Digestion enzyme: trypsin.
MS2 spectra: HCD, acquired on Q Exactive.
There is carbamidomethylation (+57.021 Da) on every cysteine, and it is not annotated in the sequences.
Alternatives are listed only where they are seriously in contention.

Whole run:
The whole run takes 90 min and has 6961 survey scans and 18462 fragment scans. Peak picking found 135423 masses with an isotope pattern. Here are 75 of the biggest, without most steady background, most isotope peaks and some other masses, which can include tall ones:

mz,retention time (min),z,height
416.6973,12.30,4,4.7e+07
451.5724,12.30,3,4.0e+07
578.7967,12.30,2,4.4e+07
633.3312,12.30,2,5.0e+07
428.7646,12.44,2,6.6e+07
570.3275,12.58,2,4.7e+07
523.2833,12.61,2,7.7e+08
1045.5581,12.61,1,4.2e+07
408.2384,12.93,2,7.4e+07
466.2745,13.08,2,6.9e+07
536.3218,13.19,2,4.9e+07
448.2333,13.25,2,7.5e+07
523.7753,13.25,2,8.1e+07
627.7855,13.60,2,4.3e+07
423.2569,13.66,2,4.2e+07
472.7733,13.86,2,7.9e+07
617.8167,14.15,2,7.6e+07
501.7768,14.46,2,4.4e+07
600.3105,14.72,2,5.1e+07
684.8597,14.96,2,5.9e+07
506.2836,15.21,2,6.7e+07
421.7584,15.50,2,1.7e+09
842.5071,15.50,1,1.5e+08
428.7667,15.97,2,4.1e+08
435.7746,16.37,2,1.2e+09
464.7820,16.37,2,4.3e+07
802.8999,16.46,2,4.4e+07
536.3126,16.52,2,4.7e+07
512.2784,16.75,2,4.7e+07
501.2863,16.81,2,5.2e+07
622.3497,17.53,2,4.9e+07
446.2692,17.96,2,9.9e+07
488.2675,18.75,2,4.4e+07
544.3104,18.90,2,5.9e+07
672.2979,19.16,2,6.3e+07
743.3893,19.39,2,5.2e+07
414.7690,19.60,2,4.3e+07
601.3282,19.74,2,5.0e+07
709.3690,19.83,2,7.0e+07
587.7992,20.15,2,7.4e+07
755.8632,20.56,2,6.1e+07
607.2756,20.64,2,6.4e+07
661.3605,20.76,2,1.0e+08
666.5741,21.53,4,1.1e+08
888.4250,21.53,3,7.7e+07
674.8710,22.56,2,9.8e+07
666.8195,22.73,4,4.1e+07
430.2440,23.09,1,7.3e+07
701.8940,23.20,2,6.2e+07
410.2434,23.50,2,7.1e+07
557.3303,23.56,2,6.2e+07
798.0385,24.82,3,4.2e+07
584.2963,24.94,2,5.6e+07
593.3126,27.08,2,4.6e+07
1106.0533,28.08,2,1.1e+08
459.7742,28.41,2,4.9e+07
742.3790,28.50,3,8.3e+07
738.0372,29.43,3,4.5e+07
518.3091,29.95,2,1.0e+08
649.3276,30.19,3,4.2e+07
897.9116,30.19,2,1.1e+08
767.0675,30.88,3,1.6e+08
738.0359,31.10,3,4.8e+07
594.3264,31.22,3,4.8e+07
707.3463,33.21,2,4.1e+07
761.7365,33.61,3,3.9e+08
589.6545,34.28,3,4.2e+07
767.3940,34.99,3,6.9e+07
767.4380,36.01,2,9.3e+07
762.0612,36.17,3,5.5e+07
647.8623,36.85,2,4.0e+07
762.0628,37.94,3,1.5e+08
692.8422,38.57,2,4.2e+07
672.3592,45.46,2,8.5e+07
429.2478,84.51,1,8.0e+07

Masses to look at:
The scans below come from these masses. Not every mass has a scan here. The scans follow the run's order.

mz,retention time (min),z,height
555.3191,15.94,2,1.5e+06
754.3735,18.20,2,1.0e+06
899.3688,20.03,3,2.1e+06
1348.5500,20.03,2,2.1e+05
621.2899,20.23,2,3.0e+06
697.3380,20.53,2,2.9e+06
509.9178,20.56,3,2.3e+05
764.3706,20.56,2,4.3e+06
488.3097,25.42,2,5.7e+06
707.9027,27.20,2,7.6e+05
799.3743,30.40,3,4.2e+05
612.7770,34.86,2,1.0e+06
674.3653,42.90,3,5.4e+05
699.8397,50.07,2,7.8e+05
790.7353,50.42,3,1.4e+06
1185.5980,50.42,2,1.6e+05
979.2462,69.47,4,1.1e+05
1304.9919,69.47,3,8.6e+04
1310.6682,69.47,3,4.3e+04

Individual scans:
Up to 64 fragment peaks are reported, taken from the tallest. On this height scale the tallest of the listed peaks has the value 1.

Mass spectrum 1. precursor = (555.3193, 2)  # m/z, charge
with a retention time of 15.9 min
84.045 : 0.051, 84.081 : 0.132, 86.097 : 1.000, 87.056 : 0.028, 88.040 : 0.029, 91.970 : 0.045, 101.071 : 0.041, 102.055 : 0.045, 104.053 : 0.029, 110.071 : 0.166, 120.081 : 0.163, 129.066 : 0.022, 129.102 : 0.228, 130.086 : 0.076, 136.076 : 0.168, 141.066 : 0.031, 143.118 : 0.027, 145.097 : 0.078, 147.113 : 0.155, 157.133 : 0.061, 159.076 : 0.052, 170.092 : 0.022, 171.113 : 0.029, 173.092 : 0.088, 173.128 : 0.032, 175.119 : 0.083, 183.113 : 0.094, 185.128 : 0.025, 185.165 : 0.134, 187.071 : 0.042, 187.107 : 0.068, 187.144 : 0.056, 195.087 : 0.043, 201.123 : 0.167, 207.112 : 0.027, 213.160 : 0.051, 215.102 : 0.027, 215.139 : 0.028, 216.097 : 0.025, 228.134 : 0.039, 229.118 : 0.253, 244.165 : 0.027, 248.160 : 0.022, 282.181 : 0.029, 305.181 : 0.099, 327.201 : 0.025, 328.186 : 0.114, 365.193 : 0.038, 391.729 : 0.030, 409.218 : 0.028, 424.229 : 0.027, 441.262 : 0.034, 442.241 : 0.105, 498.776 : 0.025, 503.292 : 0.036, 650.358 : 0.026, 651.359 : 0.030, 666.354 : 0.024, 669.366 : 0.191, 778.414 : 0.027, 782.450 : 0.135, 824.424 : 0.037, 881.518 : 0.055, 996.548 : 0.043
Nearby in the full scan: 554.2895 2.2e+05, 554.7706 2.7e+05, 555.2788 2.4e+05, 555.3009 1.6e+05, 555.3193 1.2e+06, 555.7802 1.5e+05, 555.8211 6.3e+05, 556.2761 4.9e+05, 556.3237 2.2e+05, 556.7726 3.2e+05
Annotated peaks: y1 = 147.113, y2 = 248.160, y3 = 305.181, y4 = 442.241, y6 = 669.366, y7 = 782.450, y7^2+ = 391.729, y8 = 881.518, y9 = 996.548, y9^2+ = 498.776, b2 = 229.118, b3 = 328.186, y1-H2O = 129.102, y1-NH3 = 130.086, y4-H2O = 424.229, a2 = 201.123, GT-H2O internal = 141.066, GT internal = 159.076, VI-CO internal = 185.165, DV-CO internal = 187.107, HG internal = 195.087, VI internal = 213.160, DV internal = 215.102, IN internal = 228.134, VIN internal = 327.201, NLH internal = 365.193, LHGT internal = 409.218, immonium K-NH3 = 84.081, immonium L/I = 86.097, immonium N = 87.056, immonium D = 88.040, immonium H = 110.071
Top hit: LDVINLHGTK - firm

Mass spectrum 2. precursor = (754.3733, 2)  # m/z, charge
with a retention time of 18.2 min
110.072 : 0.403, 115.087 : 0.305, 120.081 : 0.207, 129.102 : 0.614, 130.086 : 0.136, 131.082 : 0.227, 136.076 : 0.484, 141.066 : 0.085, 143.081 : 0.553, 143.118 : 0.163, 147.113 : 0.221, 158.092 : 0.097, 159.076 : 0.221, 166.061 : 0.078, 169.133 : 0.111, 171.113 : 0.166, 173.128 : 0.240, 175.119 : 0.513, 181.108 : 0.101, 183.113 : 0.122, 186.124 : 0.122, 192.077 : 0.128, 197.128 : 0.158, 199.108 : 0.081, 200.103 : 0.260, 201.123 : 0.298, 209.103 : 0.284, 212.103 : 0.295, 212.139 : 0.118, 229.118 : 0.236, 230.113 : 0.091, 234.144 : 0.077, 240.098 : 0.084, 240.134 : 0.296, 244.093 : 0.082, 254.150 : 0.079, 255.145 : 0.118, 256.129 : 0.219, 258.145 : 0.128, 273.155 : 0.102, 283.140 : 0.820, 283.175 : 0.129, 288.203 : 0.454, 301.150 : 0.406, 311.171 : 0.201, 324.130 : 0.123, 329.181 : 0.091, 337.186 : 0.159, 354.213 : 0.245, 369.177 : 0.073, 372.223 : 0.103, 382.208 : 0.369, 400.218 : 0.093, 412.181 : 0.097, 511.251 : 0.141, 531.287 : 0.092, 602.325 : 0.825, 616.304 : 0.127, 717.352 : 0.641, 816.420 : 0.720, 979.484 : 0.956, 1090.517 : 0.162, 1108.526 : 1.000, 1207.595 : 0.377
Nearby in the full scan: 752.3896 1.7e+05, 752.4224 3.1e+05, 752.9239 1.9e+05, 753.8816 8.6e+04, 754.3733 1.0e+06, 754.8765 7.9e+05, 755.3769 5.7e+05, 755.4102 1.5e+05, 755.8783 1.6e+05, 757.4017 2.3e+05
Annotated peaks: y1 = 175.119, y2 = 288.203, y4 = 531.287, y5 = 602.325, y6 = 717.352, y7 = 816.420, y8 = 979.484, y9 = 1108.526, y10 = 1207.595, b2 = 143.081, b3 = 200.103, b4 = 301.150, b5 = 400.218, y1-NH3 = 158.092, y9-H2O = 1090.517, b4-H2O = 283.140, b5-H2O = 382.208, b6-H2O = 511.251, a2 = 115.087, a4 = 273.155, a5 = 372.223, GT-CO internal = 131.082, GT-H2O internal = 141.066, GT internal = 159.076, TV-CO internal = 173.128, TV-H2O internal = 183.113, TV internal = 201.123, AGT-H2O internal = 212.103, VE internal = 229.118, AGT internal = 230.113, GTV-H2O internal = 240.134, NE internal = 244.093, GTV internal = 258.145, AGTV internal = 329.181, immonium Y = 136.076
Top hit: AAGTVEYVDANEIR - firm

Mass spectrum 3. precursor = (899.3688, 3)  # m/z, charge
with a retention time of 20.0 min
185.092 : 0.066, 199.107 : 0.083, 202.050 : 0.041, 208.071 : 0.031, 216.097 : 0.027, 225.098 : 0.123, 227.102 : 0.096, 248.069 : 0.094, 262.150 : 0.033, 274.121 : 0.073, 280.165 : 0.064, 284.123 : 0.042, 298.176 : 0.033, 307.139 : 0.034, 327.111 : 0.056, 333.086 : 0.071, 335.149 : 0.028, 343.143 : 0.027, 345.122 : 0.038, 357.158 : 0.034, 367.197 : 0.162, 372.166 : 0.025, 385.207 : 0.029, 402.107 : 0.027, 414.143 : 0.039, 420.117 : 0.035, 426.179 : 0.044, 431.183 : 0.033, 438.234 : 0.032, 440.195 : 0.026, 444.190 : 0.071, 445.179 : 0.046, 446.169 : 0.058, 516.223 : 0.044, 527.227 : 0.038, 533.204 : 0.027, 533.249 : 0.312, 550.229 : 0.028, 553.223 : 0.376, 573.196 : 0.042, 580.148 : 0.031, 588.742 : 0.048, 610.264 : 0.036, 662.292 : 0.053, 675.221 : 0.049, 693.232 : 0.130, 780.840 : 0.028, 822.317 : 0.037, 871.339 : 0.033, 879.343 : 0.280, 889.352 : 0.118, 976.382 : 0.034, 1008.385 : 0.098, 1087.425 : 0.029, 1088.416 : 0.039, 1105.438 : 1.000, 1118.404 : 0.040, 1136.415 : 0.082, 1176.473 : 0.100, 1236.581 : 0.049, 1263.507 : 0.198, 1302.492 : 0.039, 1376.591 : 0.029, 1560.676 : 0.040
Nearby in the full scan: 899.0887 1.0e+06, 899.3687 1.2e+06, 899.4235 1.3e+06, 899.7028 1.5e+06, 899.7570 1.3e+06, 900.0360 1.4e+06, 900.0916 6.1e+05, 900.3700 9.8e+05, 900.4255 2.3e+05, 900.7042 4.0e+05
Annotated peaks: y2 = 335.149, y4 = 533.249, y5 = 662.292, y6 = 822.317, y7 = 879.343, y8 = 1008.385, y9 = 1105.438, y9^2+ = 553.223, y10 = 1176.473, y10^2+ = 588.742, y11 = 1263.507, y12 = 1376.591, y14 = 1560.676, y14^2+ = 780.840, b2 = 274.121, b4 = 446.169, b5 = 533.204, b6 = 693.232, b8 = 889.352, b9 = 976.382, b10 = 1136.415, y4-NH3 = 516.223, y9-H2O = 1087.425, y9-NH3 = 1088.416, b6-H2O = 675.221, b8-H2O = 871.339, b10-H2O = 1118.404, b12-H2O = 1302.492, PS internal = 185.092, PT internal = 199.107, PE internal = 227.102, SC internal = 248.069, PSL-H2O internal = 280.165, PEG internal = 284.123, PSL internal = 298.176, SCP-H2O internal = 327.111, CGD internal = 333.086, SCP internal = 345.122, CPV internal = 357.158, PSLS internal = 385.207, CGDS internal = 420.117, SCPV internal = 444.190, PEGCE internal = 573.196
Top hit: LCGDSCPVSCPSLSAPEGCEPTCR - firm

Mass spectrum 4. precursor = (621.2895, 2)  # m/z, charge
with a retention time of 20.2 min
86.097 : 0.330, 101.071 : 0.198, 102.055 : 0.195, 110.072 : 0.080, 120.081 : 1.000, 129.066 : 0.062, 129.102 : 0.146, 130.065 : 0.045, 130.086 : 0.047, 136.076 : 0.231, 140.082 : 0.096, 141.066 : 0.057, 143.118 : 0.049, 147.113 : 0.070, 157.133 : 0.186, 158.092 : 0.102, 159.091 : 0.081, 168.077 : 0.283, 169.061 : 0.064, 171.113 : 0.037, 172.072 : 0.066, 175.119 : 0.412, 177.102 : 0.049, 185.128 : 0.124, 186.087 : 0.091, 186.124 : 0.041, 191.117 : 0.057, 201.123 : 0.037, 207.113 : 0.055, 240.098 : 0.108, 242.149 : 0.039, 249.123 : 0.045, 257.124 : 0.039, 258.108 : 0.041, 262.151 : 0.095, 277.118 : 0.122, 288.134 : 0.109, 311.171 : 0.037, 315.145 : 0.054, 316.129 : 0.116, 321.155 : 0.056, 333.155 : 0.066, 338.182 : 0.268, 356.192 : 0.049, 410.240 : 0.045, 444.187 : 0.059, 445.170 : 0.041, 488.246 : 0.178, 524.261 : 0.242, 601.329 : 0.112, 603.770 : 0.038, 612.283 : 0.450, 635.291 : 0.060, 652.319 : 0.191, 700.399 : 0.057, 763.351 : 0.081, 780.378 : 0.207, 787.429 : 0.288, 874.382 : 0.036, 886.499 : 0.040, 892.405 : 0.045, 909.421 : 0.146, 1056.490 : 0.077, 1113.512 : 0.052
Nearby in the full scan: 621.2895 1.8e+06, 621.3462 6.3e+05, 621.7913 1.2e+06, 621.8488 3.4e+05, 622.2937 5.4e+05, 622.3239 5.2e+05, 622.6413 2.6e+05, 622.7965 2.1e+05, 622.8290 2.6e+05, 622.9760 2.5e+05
Annotated peaks: y1 = 175.119, y2 = 338.182, y3 = 524.261, y4 = 652.319, y5 = 780.378, y6 = 909.421, y7 = 1056.490, y8 = 1113.512, b2 = 186.087, b3 = 333.155, y2-NH3 = 321.155, y4-NH3 = 635.291, y5-NH3 = 763.351, b2-H2O = 168.077, b2-NH3 = 169.061, b3-H2O = 315.145, b3-NH3 = 316.129, b4-H2O = 444.187, b4-NH3 = 445.170, a1 = 101.071, a2 = 158.092, prec-H2O^2+ = 612.283, EQ-H2O internal = 240.098, FE-CO internal = 249.123, QQ internal = 257.124, EQ internal = 258.108, FE internal = 277.118, immonium E = 102.055, immonium F = 120.081, immonium Y = 136.076, immonium W = 159.091
Top hit: QGFEQQWYR - firm

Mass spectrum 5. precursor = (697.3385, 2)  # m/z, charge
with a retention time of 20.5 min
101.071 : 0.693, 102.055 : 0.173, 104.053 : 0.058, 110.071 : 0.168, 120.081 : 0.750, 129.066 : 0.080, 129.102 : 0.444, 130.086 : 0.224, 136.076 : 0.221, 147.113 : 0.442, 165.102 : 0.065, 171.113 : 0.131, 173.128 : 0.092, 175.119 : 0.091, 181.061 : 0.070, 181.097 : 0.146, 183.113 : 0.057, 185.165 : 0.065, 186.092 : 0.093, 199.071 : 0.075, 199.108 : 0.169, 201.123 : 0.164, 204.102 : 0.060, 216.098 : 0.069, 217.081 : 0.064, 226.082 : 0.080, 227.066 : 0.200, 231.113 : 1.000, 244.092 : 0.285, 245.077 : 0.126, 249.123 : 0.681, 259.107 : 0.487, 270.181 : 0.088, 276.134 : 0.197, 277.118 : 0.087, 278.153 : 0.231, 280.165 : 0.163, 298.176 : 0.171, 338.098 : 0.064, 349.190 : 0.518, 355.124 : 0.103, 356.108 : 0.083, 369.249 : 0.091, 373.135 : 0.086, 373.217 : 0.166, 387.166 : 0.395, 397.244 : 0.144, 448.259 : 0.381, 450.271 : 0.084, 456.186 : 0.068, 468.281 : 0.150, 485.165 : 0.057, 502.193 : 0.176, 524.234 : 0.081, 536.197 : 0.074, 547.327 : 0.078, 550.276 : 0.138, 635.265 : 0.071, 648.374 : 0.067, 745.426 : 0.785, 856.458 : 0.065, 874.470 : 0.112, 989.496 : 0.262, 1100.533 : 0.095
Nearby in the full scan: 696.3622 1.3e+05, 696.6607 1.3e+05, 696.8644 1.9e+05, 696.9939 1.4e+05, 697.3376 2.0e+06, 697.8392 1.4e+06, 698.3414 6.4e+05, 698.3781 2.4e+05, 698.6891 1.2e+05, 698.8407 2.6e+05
Annotated peaks: y1 = 147.113, y2 = 278.153, y3 = 349.190, y4 = 448.259, y5 = 547.327, y6 = 648.374, y7 = 745.426, y7^2+ = 373.217, y8 = 874.470, y9 = 989.496, b2 = 277.118, y1-H2O = 129.102, y1-NH3 = 130.086, y8-H2O = 856.458, y10-NH3 = 1100.533, y10-H2O^2+ = 550.276, b2-H2O = 259.107, b3-H2O = 387.166, b4-H2O = 502.193, a1 = 102.055, a2 = 249.123, VA internal = 171.113, TV-CO internal = 173.128, PT-H2O internal = 181.097, TV-H2O internal = 183.113, PT internal = 199.108, TV internal = 201.123, QD-CO internal = 216.098, DE-CO internal = 217.081, DE-H2O internal = 227.066, QD internal = 244.092, DE internal = 245.077, VVA internal = 270.181, FQ internal = 276.134, PTV-H2O internal = 280.165, PTV internal = 298.176, QDE-H2O internal = 355.124, QDE internal = 373.135, PTVV internal = 397.244, PTVVA internal = 468.281, immonium Q = 101.071, immonium M = 104.053, immonium F = 120.081
Top hit: EFQDEPTVVAMK - firm

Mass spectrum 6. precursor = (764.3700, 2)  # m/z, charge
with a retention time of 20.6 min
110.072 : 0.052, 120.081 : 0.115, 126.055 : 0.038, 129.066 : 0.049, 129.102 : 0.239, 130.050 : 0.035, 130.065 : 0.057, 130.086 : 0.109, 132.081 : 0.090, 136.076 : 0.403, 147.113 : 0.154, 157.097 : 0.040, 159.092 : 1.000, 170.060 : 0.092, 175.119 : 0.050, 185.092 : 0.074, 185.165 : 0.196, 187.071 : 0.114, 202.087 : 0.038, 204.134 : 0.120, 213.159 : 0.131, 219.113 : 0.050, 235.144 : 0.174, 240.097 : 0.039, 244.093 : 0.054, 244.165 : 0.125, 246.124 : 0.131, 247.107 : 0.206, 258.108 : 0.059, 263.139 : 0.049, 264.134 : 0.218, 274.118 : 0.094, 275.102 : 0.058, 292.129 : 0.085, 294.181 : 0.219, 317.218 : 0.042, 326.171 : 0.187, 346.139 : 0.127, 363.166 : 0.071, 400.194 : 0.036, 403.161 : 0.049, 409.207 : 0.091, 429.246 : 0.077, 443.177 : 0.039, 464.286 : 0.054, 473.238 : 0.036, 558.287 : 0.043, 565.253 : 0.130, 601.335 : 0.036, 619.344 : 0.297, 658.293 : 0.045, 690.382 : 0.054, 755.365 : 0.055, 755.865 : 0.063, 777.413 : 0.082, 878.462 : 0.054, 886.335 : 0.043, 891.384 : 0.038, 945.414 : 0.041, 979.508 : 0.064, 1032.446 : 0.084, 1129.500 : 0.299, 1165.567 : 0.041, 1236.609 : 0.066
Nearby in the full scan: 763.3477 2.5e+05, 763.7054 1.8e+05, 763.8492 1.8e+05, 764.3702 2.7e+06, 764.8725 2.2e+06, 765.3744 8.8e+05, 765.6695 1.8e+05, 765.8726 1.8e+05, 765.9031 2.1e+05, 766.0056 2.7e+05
Annotated peaks: y1 = 147.113, y2 = 244.165, y9 = 945.414, y10 = 1032.446, y11 = 1129.500, y11^2+ = 565.253, y12^2+ = 658.293, b2 = 213.159, y1-H2O = 129.102, y1-NH3 = 130.086, a2 = 185.165, prec-H2O^2+ = 755.365, DGA internal = 244.093, PSEE internal = 443.177, immonium W = 159.092, prec-H2O^2+ M+1 = 755.865
Top hit: VLWPSEEAEDGAPK - good

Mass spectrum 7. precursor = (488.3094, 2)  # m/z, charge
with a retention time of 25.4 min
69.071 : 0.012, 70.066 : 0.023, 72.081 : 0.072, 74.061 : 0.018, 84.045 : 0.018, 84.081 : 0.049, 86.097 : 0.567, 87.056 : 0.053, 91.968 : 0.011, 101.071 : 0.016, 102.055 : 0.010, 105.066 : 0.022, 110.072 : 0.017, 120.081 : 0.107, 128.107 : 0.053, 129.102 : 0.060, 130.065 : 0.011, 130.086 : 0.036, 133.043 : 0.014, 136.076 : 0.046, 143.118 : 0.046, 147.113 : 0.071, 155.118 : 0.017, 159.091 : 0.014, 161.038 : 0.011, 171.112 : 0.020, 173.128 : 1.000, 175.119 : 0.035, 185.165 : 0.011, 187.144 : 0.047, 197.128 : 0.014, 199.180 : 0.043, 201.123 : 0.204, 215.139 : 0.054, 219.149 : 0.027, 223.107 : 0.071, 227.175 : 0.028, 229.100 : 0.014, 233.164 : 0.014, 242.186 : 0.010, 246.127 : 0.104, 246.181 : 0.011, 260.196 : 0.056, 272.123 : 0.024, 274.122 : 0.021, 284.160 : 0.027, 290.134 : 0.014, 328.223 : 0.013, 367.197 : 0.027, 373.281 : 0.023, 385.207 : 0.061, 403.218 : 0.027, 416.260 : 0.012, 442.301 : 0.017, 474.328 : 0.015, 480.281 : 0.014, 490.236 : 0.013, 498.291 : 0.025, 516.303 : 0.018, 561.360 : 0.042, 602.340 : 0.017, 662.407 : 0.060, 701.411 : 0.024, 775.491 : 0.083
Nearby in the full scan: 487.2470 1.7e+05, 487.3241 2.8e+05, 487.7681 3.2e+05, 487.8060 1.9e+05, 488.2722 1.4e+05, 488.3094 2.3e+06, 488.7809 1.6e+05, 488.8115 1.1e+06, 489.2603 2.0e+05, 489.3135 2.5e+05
Annotated peaks: y1 = 147.113, y2 = 260.196, y3 = 373.281, y4 = 474.328, y5 = 561.360, y6 = 662.407, y7 = 775.491, b2 = 201.123, y1-H2O = 129.102, y1-NH3 = 130.086, y2-H2O = 242.186, a2 = 173.128, LT-CO internal = 187.144, LT-H2O internal = 197.128, IL-CO internal = 199.180, LT internal = 215.139, IL internal = 227.175, TST-H2O internal = 272.123, TST internal = 290.134, ILT internal = 328.223, LTST internal = 403.218, immonium T = 74.061, immonium K-NH3 = 84.081, immonium L/I = 86.097
Top hit: SILTSTILK - firm

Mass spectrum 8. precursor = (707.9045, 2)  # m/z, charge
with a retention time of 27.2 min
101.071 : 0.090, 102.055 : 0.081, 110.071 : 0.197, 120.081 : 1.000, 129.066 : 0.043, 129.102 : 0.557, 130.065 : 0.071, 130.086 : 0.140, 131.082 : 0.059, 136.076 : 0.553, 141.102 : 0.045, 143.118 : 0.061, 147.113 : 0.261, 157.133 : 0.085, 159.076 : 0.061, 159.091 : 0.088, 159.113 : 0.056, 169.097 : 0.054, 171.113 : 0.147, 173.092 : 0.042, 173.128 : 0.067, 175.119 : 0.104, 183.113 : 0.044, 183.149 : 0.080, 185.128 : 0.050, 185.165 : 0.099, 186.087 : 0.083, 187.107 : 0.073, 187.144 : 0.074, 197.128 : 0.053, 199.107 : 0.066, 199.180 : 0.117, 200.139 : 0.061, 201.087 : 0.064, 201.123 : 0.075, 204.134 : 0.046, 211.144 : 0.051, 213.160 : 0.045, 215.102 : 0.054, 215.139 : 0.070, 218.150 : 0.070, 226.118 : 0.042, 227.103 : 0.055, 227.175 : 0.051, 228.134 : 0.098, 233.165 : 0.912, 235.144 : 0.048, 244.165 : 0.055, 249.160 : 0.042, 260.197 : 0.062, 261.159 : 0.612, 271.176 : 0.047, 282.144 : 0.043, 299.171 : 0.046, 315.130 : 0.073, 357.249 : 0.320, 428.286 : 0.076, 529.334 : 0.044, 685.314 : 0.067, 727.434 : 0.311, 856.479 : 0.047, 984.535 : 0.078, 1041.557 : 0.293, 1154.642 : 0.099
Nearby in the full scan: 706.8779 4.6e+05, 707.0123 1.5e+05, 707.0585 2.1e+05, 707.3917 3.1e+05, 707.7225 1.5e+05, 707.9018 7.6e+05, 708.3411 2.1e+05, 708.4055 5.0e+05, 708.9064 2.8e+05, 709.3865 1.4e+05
Annotated peaks: y1 = 147.113, y2 = 260.197, y3 = 357.249, y4 = 428.286, y5 = 529.334, y7 = 727.434, y8 = 856.479, y10 = 984.535, y11 = 1041.557, y12 = 1154.642, b2 = 261.159, y1-H2O = 129.102, y1-NH3 = 130.086, a2 = 233.165, GA-CO internal = 101.071, GA internal = 129.066, AP-CO internal = 141.102, IG-CO internal = 143.118, AP internal = 169.097, IG internal = 171.113, TA internal = 173.092, PL-CO internal = 183.149, GGA internal = 186.087, PT internal = 199.107, LI-CO internal = 199.180, AE internal = 201.087, PL internal = 211.144, EP internal = 227.103, LI internal = 227.175, IGG internal = 228.134, IGGA internal = 299.171, GGAE internal = 315.130, immonium E = 102.055, immonium F = 120.081
Top hit: FLIGGAEPTTAPLK - firm

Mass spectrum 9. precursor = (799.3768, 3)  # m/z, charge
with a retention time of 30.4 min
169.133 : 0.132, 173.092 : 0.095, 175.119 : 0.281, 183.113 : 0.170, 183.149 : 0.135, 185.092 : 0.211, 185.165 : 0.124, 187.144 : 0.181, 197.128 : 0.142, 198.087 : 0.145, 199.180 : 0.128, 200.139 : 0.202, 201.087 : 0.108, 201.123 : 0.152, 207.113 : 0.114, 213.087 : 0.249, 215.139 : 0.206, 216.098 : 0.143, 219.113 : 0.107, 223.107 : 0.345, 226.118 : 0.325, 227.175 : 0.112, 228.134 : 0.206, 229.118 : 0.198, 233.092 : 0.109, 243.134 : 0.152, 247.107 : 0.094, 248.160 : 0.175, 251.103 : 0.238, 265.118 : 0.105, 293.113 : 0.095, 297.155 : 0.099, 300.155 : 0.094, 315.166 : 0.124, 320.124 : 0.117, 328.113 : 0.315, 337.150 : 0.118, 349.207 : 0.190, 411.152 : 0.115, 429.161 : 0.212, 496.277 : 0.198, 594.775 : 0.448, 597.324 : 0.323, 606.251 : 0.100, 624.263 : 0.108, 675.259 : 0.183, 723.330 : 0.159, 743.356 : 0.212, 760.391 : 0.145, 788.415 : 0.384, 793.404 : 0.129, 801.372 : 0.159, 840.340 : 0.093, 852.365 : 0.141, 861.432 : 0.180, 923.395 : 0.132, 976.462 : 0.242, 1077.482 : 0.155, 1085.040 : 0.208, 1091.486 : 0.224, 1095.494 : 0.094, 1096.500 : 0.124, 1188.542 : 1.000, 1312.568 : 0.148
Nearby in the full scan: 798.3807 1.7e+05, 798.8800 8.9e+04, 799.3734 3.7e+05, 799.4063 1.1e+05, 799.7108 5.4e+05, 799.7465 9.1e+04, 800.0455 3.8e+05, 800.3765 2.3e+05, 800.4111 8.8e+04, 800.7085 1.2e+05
Annotated peaks: y2 = 248.160, y3 = 349.207, y4 = 496.277, y5 = 597.324, y6 = 760.391, y7 = 861.432, y8 = 976.462, y9 = 1091.486, y10 = 1188.542, y10^2+ = 594.775, b2 = 251.103, b6 = 624.263, b7 = 723.330, b8 = 852.365, b11 = 1095.494, y6-NH3 = 743.356, b2-H2O = 233.092, b3-H2O = 320.124, b6-H2O = 606.251, b11-H2O = 1077.482, a2 = 223.107, AT internal = 173.092, PD-CO internal = 185.092, TL-CO internal = 187.144, TL-H2O internal = 197.128, SQ-H2O internal = 198.087, QV-CO internal = 200.139, EA internal = 201.087, VE-CO internal = 201.123, PD internal = 213.087, TL internal = 215.139, SQ internal = 216.098, QV internal = 228.134, VE internal = 229.118, TY-H2O internal = 247.107, TY internal = 265.118, SQV-H2O internal = 297.155, VEA internal = 300.155, SQV internal = 315.166, PDD internal = 328.113, PDDT internal = 429.161, b11 M+1 = 1096.500
Top hit: YSSASQVEAATLPDDTYTFTTK - firm

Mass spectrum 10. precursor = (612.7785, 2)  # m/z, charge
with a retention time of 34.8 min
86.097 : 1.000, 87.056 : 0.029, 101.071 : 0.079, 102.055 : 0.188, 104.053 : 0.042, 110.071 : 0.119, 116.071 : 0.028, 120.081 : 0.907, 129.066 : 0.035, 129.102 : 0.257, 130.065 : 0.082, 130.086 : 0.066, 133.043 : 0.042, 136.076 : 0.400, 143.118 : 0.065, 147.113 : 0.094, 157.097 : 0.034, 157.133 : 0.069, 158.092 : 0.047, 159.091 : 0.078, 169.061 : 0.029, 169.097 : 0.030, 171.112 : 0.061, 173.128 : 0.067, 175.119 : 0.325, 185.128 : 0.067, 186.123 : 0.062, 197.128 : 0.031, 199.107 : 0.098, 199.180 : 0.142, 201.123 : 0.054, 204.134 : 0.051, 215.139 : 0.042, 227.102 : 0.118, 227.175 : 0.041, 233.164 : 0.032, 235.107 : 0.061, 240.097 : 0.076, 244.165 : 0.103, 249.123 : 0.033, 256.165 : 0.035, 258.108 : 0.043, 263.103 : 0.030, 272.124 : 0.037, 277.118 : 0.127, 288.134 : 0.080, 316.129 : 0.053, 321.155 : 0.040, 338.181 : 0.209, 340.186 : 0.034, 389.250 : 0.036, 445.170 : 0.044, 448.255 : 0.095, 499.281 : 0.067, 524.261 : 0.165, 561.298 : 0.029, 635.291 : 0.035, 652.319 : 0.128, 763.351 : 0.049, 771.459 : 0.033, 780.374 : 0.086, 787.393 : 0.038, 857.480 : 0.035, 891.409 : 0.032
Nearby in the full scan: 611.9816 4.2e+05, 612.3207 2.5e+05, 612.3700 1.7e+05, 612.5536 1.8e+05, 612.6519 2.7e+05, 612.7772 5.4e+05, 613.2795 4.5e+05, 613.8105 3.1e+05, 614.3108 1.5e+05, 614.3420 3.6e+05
Relative to scan 4, the neutral mass is about 17.02 Da lighter. Shared peaks include that scan's y1, y2, y3, y4 and y5. Shifted by that mass: scan 4's b2 to 169.061, b3 to 316.129.
Annotated peaks: y1 = 175.119, y2 = 338.181, y3 = 524.261, y4 = 652.319, y5 = 780.374, b2 = 169.061, b3 = 316.129, b4 = 445.170, y1-NH3 = 158.092, y2-NH3 = 321.155, y4-NH3 = 635.291, y5-NH3 = 763.351, y6-H2O = 891.409, a3 = 288.134, EQ-H2O internal = 240.097, FE-CO internal = 249.123, EQ internal = 258.108, FE internal = 277.118, immonium Q = 101.071, immonium E = 102.055, immonium F = 120.081, immonium Y = 136.076, immonium W = 159.091
Top hit: (pyro)-QGFEQQWYR - firm

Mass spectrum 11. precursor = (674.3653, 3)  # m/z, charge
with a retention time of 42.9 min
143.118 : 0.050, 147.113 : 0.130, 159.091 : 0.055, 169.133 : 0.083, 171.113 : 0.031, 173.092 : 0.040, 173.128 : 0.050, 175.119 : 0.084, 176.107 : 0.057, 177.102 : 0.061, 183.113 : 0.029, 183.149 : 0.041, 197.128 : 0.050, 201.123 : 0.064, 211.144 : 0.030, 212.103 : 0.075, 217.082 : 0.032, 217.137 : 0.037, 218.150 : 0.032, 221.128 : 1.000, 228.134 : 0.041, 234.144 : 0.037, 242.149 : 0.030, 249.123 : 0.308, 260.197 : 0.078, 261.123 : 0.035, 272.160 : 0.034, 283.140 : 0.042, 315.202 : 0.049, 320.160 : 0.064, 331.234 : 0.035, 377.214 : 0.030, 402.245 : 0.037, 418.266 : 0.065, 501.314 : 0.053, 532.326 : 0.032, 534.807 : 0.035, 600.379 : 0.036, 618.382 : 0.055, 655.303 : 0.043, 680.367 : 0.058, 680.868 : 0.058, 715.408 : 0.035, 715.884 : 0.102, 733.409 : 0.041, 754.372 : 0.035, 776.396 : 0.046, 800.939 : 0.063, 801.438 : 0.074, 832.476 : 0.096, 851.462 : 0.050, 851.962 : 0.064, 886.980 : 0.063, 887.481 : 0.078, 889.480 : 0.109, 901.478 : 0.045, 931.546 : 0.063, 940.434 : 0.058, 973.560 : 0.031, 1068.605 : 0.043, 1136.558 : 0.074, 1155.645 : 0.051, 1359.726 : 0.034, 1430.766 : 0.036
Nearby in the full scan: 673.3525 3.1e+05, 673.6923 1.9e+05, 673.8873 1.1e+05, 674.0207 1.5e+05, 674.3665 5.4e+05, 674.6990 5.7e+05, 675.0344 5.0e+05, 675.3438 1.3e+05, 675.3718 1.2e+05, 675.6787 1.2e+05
Annotated peaks: y1 = 147.113, y2 = 260.197, y3 = 331.234, y4 = 418.266, y6 = 618.382, y7 = 733.409, y8 = 832.476, y9 = 931.546, y10 = 1068.605, y10^2+ = 534.807, y11 = 1155.645, y13 = 1359.726, y13^2+ = 680.367, y14 = 1430.766, y14^2+ = 715.884, y16^2+ = 800.939, y17^2+ = 851.462, y18^2+ = 886.980, b2 = 249.123, b3 = 320.160, y4-NH3^2+ = 201.123, a2 = 221.128, GI-CO internal = 143.118, GI internal = 171.113, AT internal = 173.092, GIA internal = 242.149, TGI internal = 272.160, y13^2+ M+1 = 680.868, y16^2+ M+1 = 801.438, y17^2+ M+1 = 851.962, y18^2+ M+1 = 887.481
Top hit: TFATGIAGFSHVVDSLSAIK - tentative or TFATGIAGFSHVVDSISAIK - tentative

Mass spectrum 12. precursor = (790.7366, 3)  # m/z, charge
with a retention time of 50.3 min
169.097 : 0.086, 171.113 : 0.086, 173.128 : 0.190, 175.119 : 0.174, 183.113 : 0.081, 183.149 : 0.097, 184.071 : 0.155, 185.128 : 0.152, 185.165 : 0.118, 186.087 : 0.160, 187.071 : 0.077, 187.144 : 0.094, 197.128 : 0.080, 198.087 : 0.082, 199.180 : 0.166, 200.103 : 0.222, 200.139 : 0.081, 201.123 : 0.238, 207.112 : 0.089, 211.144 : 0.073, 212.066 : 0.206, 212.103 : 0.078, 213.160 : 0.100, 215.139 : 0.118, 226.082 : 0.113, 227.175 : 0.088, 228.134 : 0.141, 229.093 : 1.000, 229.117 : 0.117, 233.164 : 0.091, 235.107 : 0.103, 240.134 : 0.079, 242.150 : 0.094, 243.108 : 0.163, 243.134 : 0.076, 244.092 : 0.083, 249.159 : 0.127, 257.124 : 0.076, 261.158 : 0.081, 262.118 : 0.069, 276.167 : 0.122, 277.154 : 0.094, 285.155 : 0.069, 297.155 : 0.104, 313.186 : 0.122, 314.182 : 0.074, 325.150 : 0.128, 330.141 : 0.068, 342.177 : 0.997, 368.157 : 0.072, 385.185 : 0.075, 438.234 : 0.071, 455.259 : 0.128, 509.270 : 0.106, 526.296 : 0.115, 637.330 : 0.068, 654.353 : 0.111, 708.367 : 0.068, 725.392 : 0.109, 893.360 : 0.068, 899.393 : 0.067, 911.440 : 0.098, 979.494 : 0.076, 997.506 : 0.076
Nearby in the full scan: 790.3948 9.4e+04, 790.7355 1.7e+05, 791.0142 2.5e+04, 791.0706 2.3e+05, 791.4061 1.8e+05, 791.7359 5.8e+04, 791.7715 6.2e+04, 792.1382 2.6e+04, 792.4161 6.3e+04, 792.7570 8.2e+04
Annotated peaks: b2 = 229.093, b3 = 342.177, b4 = 455.259, b5 = 526.296, b6 = 654.353, b7 = 725.392, b10 = 997.506, y2-H2O = 213.160, b2-NH3 = 212.066, b3-NH3 = 325.150, b4-NH3 = 438.234, b5-NH3 = 509.270, b6-NH3 = 637.330, b7-NH3 = 708.367, b10-H2O = 979.494, a3 = 314.182, QAG internal = 257.124, QGV internal = 285.155, LAQ internal = 313.186, NQS internal = 330.141, QAGQ internal = 385.185
Top hit: NNILAQAGQSMLAQANQSNQGVL - good

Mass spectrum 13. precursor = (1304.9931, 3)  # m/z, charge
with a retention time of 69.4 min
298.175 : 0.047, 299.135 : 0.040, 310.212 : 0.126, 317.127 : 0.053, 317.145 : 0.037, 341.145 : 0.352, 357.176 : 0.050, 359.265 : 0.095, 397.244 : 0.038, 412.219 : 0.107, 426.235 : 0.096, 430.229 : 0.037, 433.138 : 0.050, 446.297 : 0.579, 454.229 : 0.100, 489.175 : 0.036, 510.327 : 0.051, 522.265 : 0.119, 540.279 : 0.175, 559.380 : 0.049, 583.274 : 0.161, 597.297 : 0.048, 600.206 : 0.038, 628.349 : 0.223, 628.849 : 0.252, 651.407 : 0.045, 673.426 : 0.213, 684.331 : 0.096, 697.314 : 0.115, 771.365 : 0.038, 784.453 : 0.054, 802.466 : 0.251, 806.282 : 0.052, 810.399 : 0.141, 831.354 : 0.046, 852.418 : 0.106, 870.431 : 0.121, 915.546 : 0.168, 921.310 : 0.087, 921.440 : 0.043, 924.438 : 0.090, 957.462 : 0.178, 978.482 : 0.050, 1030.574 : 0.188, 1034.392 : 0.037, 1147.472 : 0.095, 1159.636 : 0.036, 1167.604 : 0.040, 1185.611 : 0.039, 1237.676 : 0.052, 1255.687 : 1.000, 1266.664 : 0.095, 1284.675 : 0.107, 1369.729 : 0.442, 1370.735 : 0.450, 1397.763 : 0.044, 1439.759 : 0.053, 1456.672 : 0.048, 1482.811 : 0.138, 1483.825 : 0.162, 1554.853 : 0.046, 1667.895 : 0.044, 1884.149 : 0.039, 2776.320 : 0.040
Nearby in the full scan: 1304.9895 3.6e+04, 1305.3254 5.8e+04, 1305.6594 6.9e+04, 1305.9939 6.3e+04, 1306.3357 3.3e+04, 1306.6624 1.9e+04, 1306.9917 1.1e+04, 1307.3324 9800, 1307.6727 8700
Annotated peaks: y3 = 359.265, y4 = 446.297, y5 = 559.380, y6 = 673.426, y7 = 802.466, y8 = 915.546, y9 = 1030.574, y11 = 1255.687, y11^2+ = 628.349, y12 = 1369.729, y13 = 1482.811, y15 = 1667.895, b4 = 317.145, b5 = 430.229, b14 = 1185.611, b15 = 1284.675, b16 = 1397.763, y7-H2O = 784.453, y11-H2O = 1237.676, b4-H2O = 299.135, b5-H2O = 412.219, b7-H2O = 540.279, b8-H2O = 597.297, b9-H2O = 684.331, b10-H2O = 771.365, b11-H2O = 870.431, b12-H2O = 957.462, b14-H2O = 1167.604, b15-H2O = 1266.664, SPL internal = 298.175, PLV internal = 310.212, MNA internal = 317.127, PQD internal = 341.145, QDI internal = 357.176, VSPL internal = 397.244, DGME internal = 433.138, PQDI internal = 454.229, PQDIE internal = 583.274, PLVLID internal = 651.407, PQDIEN internal = 697.314, y11^2+ M+1 = 628.849, y12 M+1 = 1370.735, y13 M+1 = 1483.825
Top hit: GTGTIGAGSSVSPLVLIDGMEGDMNALNPQDIENISVLK - good

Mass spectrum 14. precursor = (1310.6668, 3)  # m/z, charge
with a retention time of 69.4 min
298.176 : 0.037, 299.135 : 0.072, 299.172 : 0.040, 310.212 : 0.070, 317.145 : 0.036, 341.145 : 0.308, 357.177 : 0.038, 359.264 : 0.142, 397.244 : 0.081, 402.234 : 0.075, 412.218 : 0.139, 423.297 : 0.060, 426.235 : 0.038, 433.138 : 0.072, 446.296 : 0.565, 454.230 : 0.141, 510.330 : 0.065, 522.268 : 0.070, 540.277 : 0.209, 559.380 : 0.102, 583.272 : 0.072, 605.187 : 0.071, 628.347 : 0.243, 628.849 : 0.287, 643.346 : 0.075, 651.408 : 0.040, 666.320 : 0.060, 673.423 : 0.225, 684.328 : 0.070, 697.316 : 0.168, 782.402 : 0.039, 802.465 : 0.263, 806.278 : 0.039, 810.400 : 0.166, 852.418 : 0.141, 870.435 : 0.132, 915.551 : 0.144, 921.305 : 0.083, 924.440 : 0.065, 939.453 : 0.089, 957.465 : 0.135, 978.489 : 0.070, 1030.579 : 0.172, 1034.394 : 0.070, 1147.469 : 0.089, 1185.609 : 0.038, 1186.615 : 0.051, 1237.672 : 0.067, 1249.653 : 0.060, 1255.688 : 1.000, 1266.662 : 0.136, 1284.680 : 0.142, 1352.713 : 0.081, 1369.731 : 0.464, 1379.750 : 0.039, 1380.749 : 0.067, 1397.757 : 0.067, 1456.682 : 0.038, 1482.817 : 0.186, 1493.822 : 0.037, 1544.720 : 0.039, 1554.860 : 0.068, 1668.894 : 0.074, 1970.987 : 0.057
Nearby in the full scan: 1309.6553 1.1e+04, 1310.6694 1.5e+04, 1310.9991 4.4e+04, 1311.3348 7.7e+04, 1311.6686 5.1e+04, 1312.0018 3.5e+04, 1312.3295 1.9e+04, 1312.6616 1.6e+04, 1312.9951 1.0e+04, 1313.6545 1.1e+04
Annotated peaks: y3 = 359.264, y4 = 446.296, y5 = 559.380, y6 = 673.423, y7 = 802.465, y8 = 915.551, y9 = 1030.579, y11 = 1255.688, y11^2+ = 628.347, y12 = 1369.731, y13 = 1482.817, y18 = 1970.987, b4 = 317.145, b14 = 1185.609, b15 = 1284.680, b16 = 1397.757, y11-H2O = 1237.672, y12-NH3 = 1352.713, b4-H2O = 299.135, b5-H2O = 412.218, b7-H2O = 540.277, b9-H2O = 684.328, b11-H2O = 870.435, b12-H2O = 957.465, b15-H2O = 1266.662, b16-H2O = 1379.750, SPL internal = 298.176, NAL internal = 299.172, PLV internal = 310.212, PQD internal = 341.145, QDI internal = 357.177, VSPL internal = 397.244, PLVL internal = 423.297, EGDM internal = 433.138, PQDI internal = 454.230, PQDIE internal = 583.272, PLVLID internal = 651.408, PQDIEN internal = 697.316, y11^2+ M+1 = 628.849, b14 M+1 = 1186.615, b16-H2O M+1 = 1380.749
Top hit: GTGTIGAGSSVSPLVLIDGM(ox)EGDMNALNPQDIENISVLK at M+1 - fair or GTGTIGAGSSVSPLVLIDGMEGDM(ox)NALNPQDIENISVLK at M+1 - speculative

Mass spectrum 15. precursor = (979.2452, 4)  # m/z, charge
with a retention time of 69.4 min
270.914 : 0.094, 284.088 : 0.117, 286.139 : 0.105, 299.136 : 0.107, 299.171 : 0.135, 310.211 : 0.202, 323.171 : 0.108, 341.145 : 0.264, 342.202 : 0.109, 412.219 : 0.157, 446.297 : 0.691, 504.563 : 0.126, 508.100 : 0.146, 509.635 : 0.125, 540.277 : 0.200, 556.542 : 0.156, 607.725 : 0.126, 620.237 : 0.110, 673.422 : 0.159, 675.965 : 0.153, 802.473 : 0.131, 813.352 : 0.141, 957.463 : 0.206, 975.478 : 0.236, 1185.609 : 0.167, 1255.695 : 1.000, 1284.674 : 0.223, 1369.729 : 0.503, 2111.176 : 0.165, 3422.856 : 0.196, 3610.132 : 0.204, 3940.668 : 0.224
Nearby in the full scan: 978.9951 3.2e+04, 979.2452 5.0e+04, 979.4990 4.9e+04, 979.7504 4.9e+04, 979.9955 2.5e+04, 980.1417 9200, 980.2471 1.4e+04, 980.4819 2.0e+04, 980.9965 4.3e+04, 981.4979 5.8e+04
Annotated peaks: y4 = 446.297, y6 = 673.422, y7 = 802.473, y11 = 1255.695, y12 = 1369.729, b12 = 975.478, b14 = 1185.609, b15 = 1284.674, b4-H2O = 299.136, b5-H2O = 412.219, b7-H2O = 540.277, b12-H2O = 957.463, IDG internal = 286.139, NAL internal = 299.171, PLV internal = 310.211, PQD internal = 341.145, LID internal = 342.202
Top hit: GTGTIGAGSSVSPLVLIDGMEGDMNALNPQDIENISVLK at M+1 - tentative or GTGTIGAGSSVSPLVLIDGMEGDMN(deam)ALNPQDIENISVLK - speculative

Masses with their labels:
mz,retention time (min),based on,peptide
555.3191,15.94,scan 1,LDVINLHGTK
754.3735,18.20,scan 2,AAGTVEYVDANEIR
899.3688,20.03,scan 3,LCGDSCPVSCPSLSAPEGCEPTCR
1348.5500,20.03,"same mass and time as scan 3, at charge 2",LCGDSCPVSCPSLSAPEGCEPTCR
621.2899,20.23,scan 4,QGFEQQWYR
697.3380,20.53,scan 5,EFQDEPTVVAMK
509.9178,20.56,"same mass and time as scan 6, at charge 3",VLWPSEEAEDGAPK
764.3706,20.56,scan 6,VLWPSEEAEDGAPK
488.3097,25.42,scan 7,SILTSTILK
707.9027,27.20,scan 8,FLIGGAEPTTAPLK
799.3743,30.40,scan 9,YSSASQVEAATLPDDTYTFTTK
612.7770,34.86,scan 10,(pyro)-QGFEQQWYR
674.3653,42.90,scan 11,TFATGIAGFSHVVDSLSAIK (I or L uncertain)
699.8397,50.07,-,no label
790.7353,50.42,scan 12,NNILAQAGQSMLAQANQSNQGVL
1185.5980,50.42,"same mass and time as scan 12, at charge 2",NNILAQAGQSMLAQANQSNQGVL
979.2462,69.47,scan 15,GTGTIGAGSSVSPLVLIDGMEGDMNALNPQDIENISVLK at M+1 (only a guess)
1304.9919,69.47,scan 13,GTGTIGAGSSVSPLVLIDGMEGDMNALNPQDIENISVLK
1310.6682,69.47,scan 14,GTGTIGAGSSVSPLVLIDGM(ox)EGDMNALNPQDIENISVLK at M+1 (site uncertain)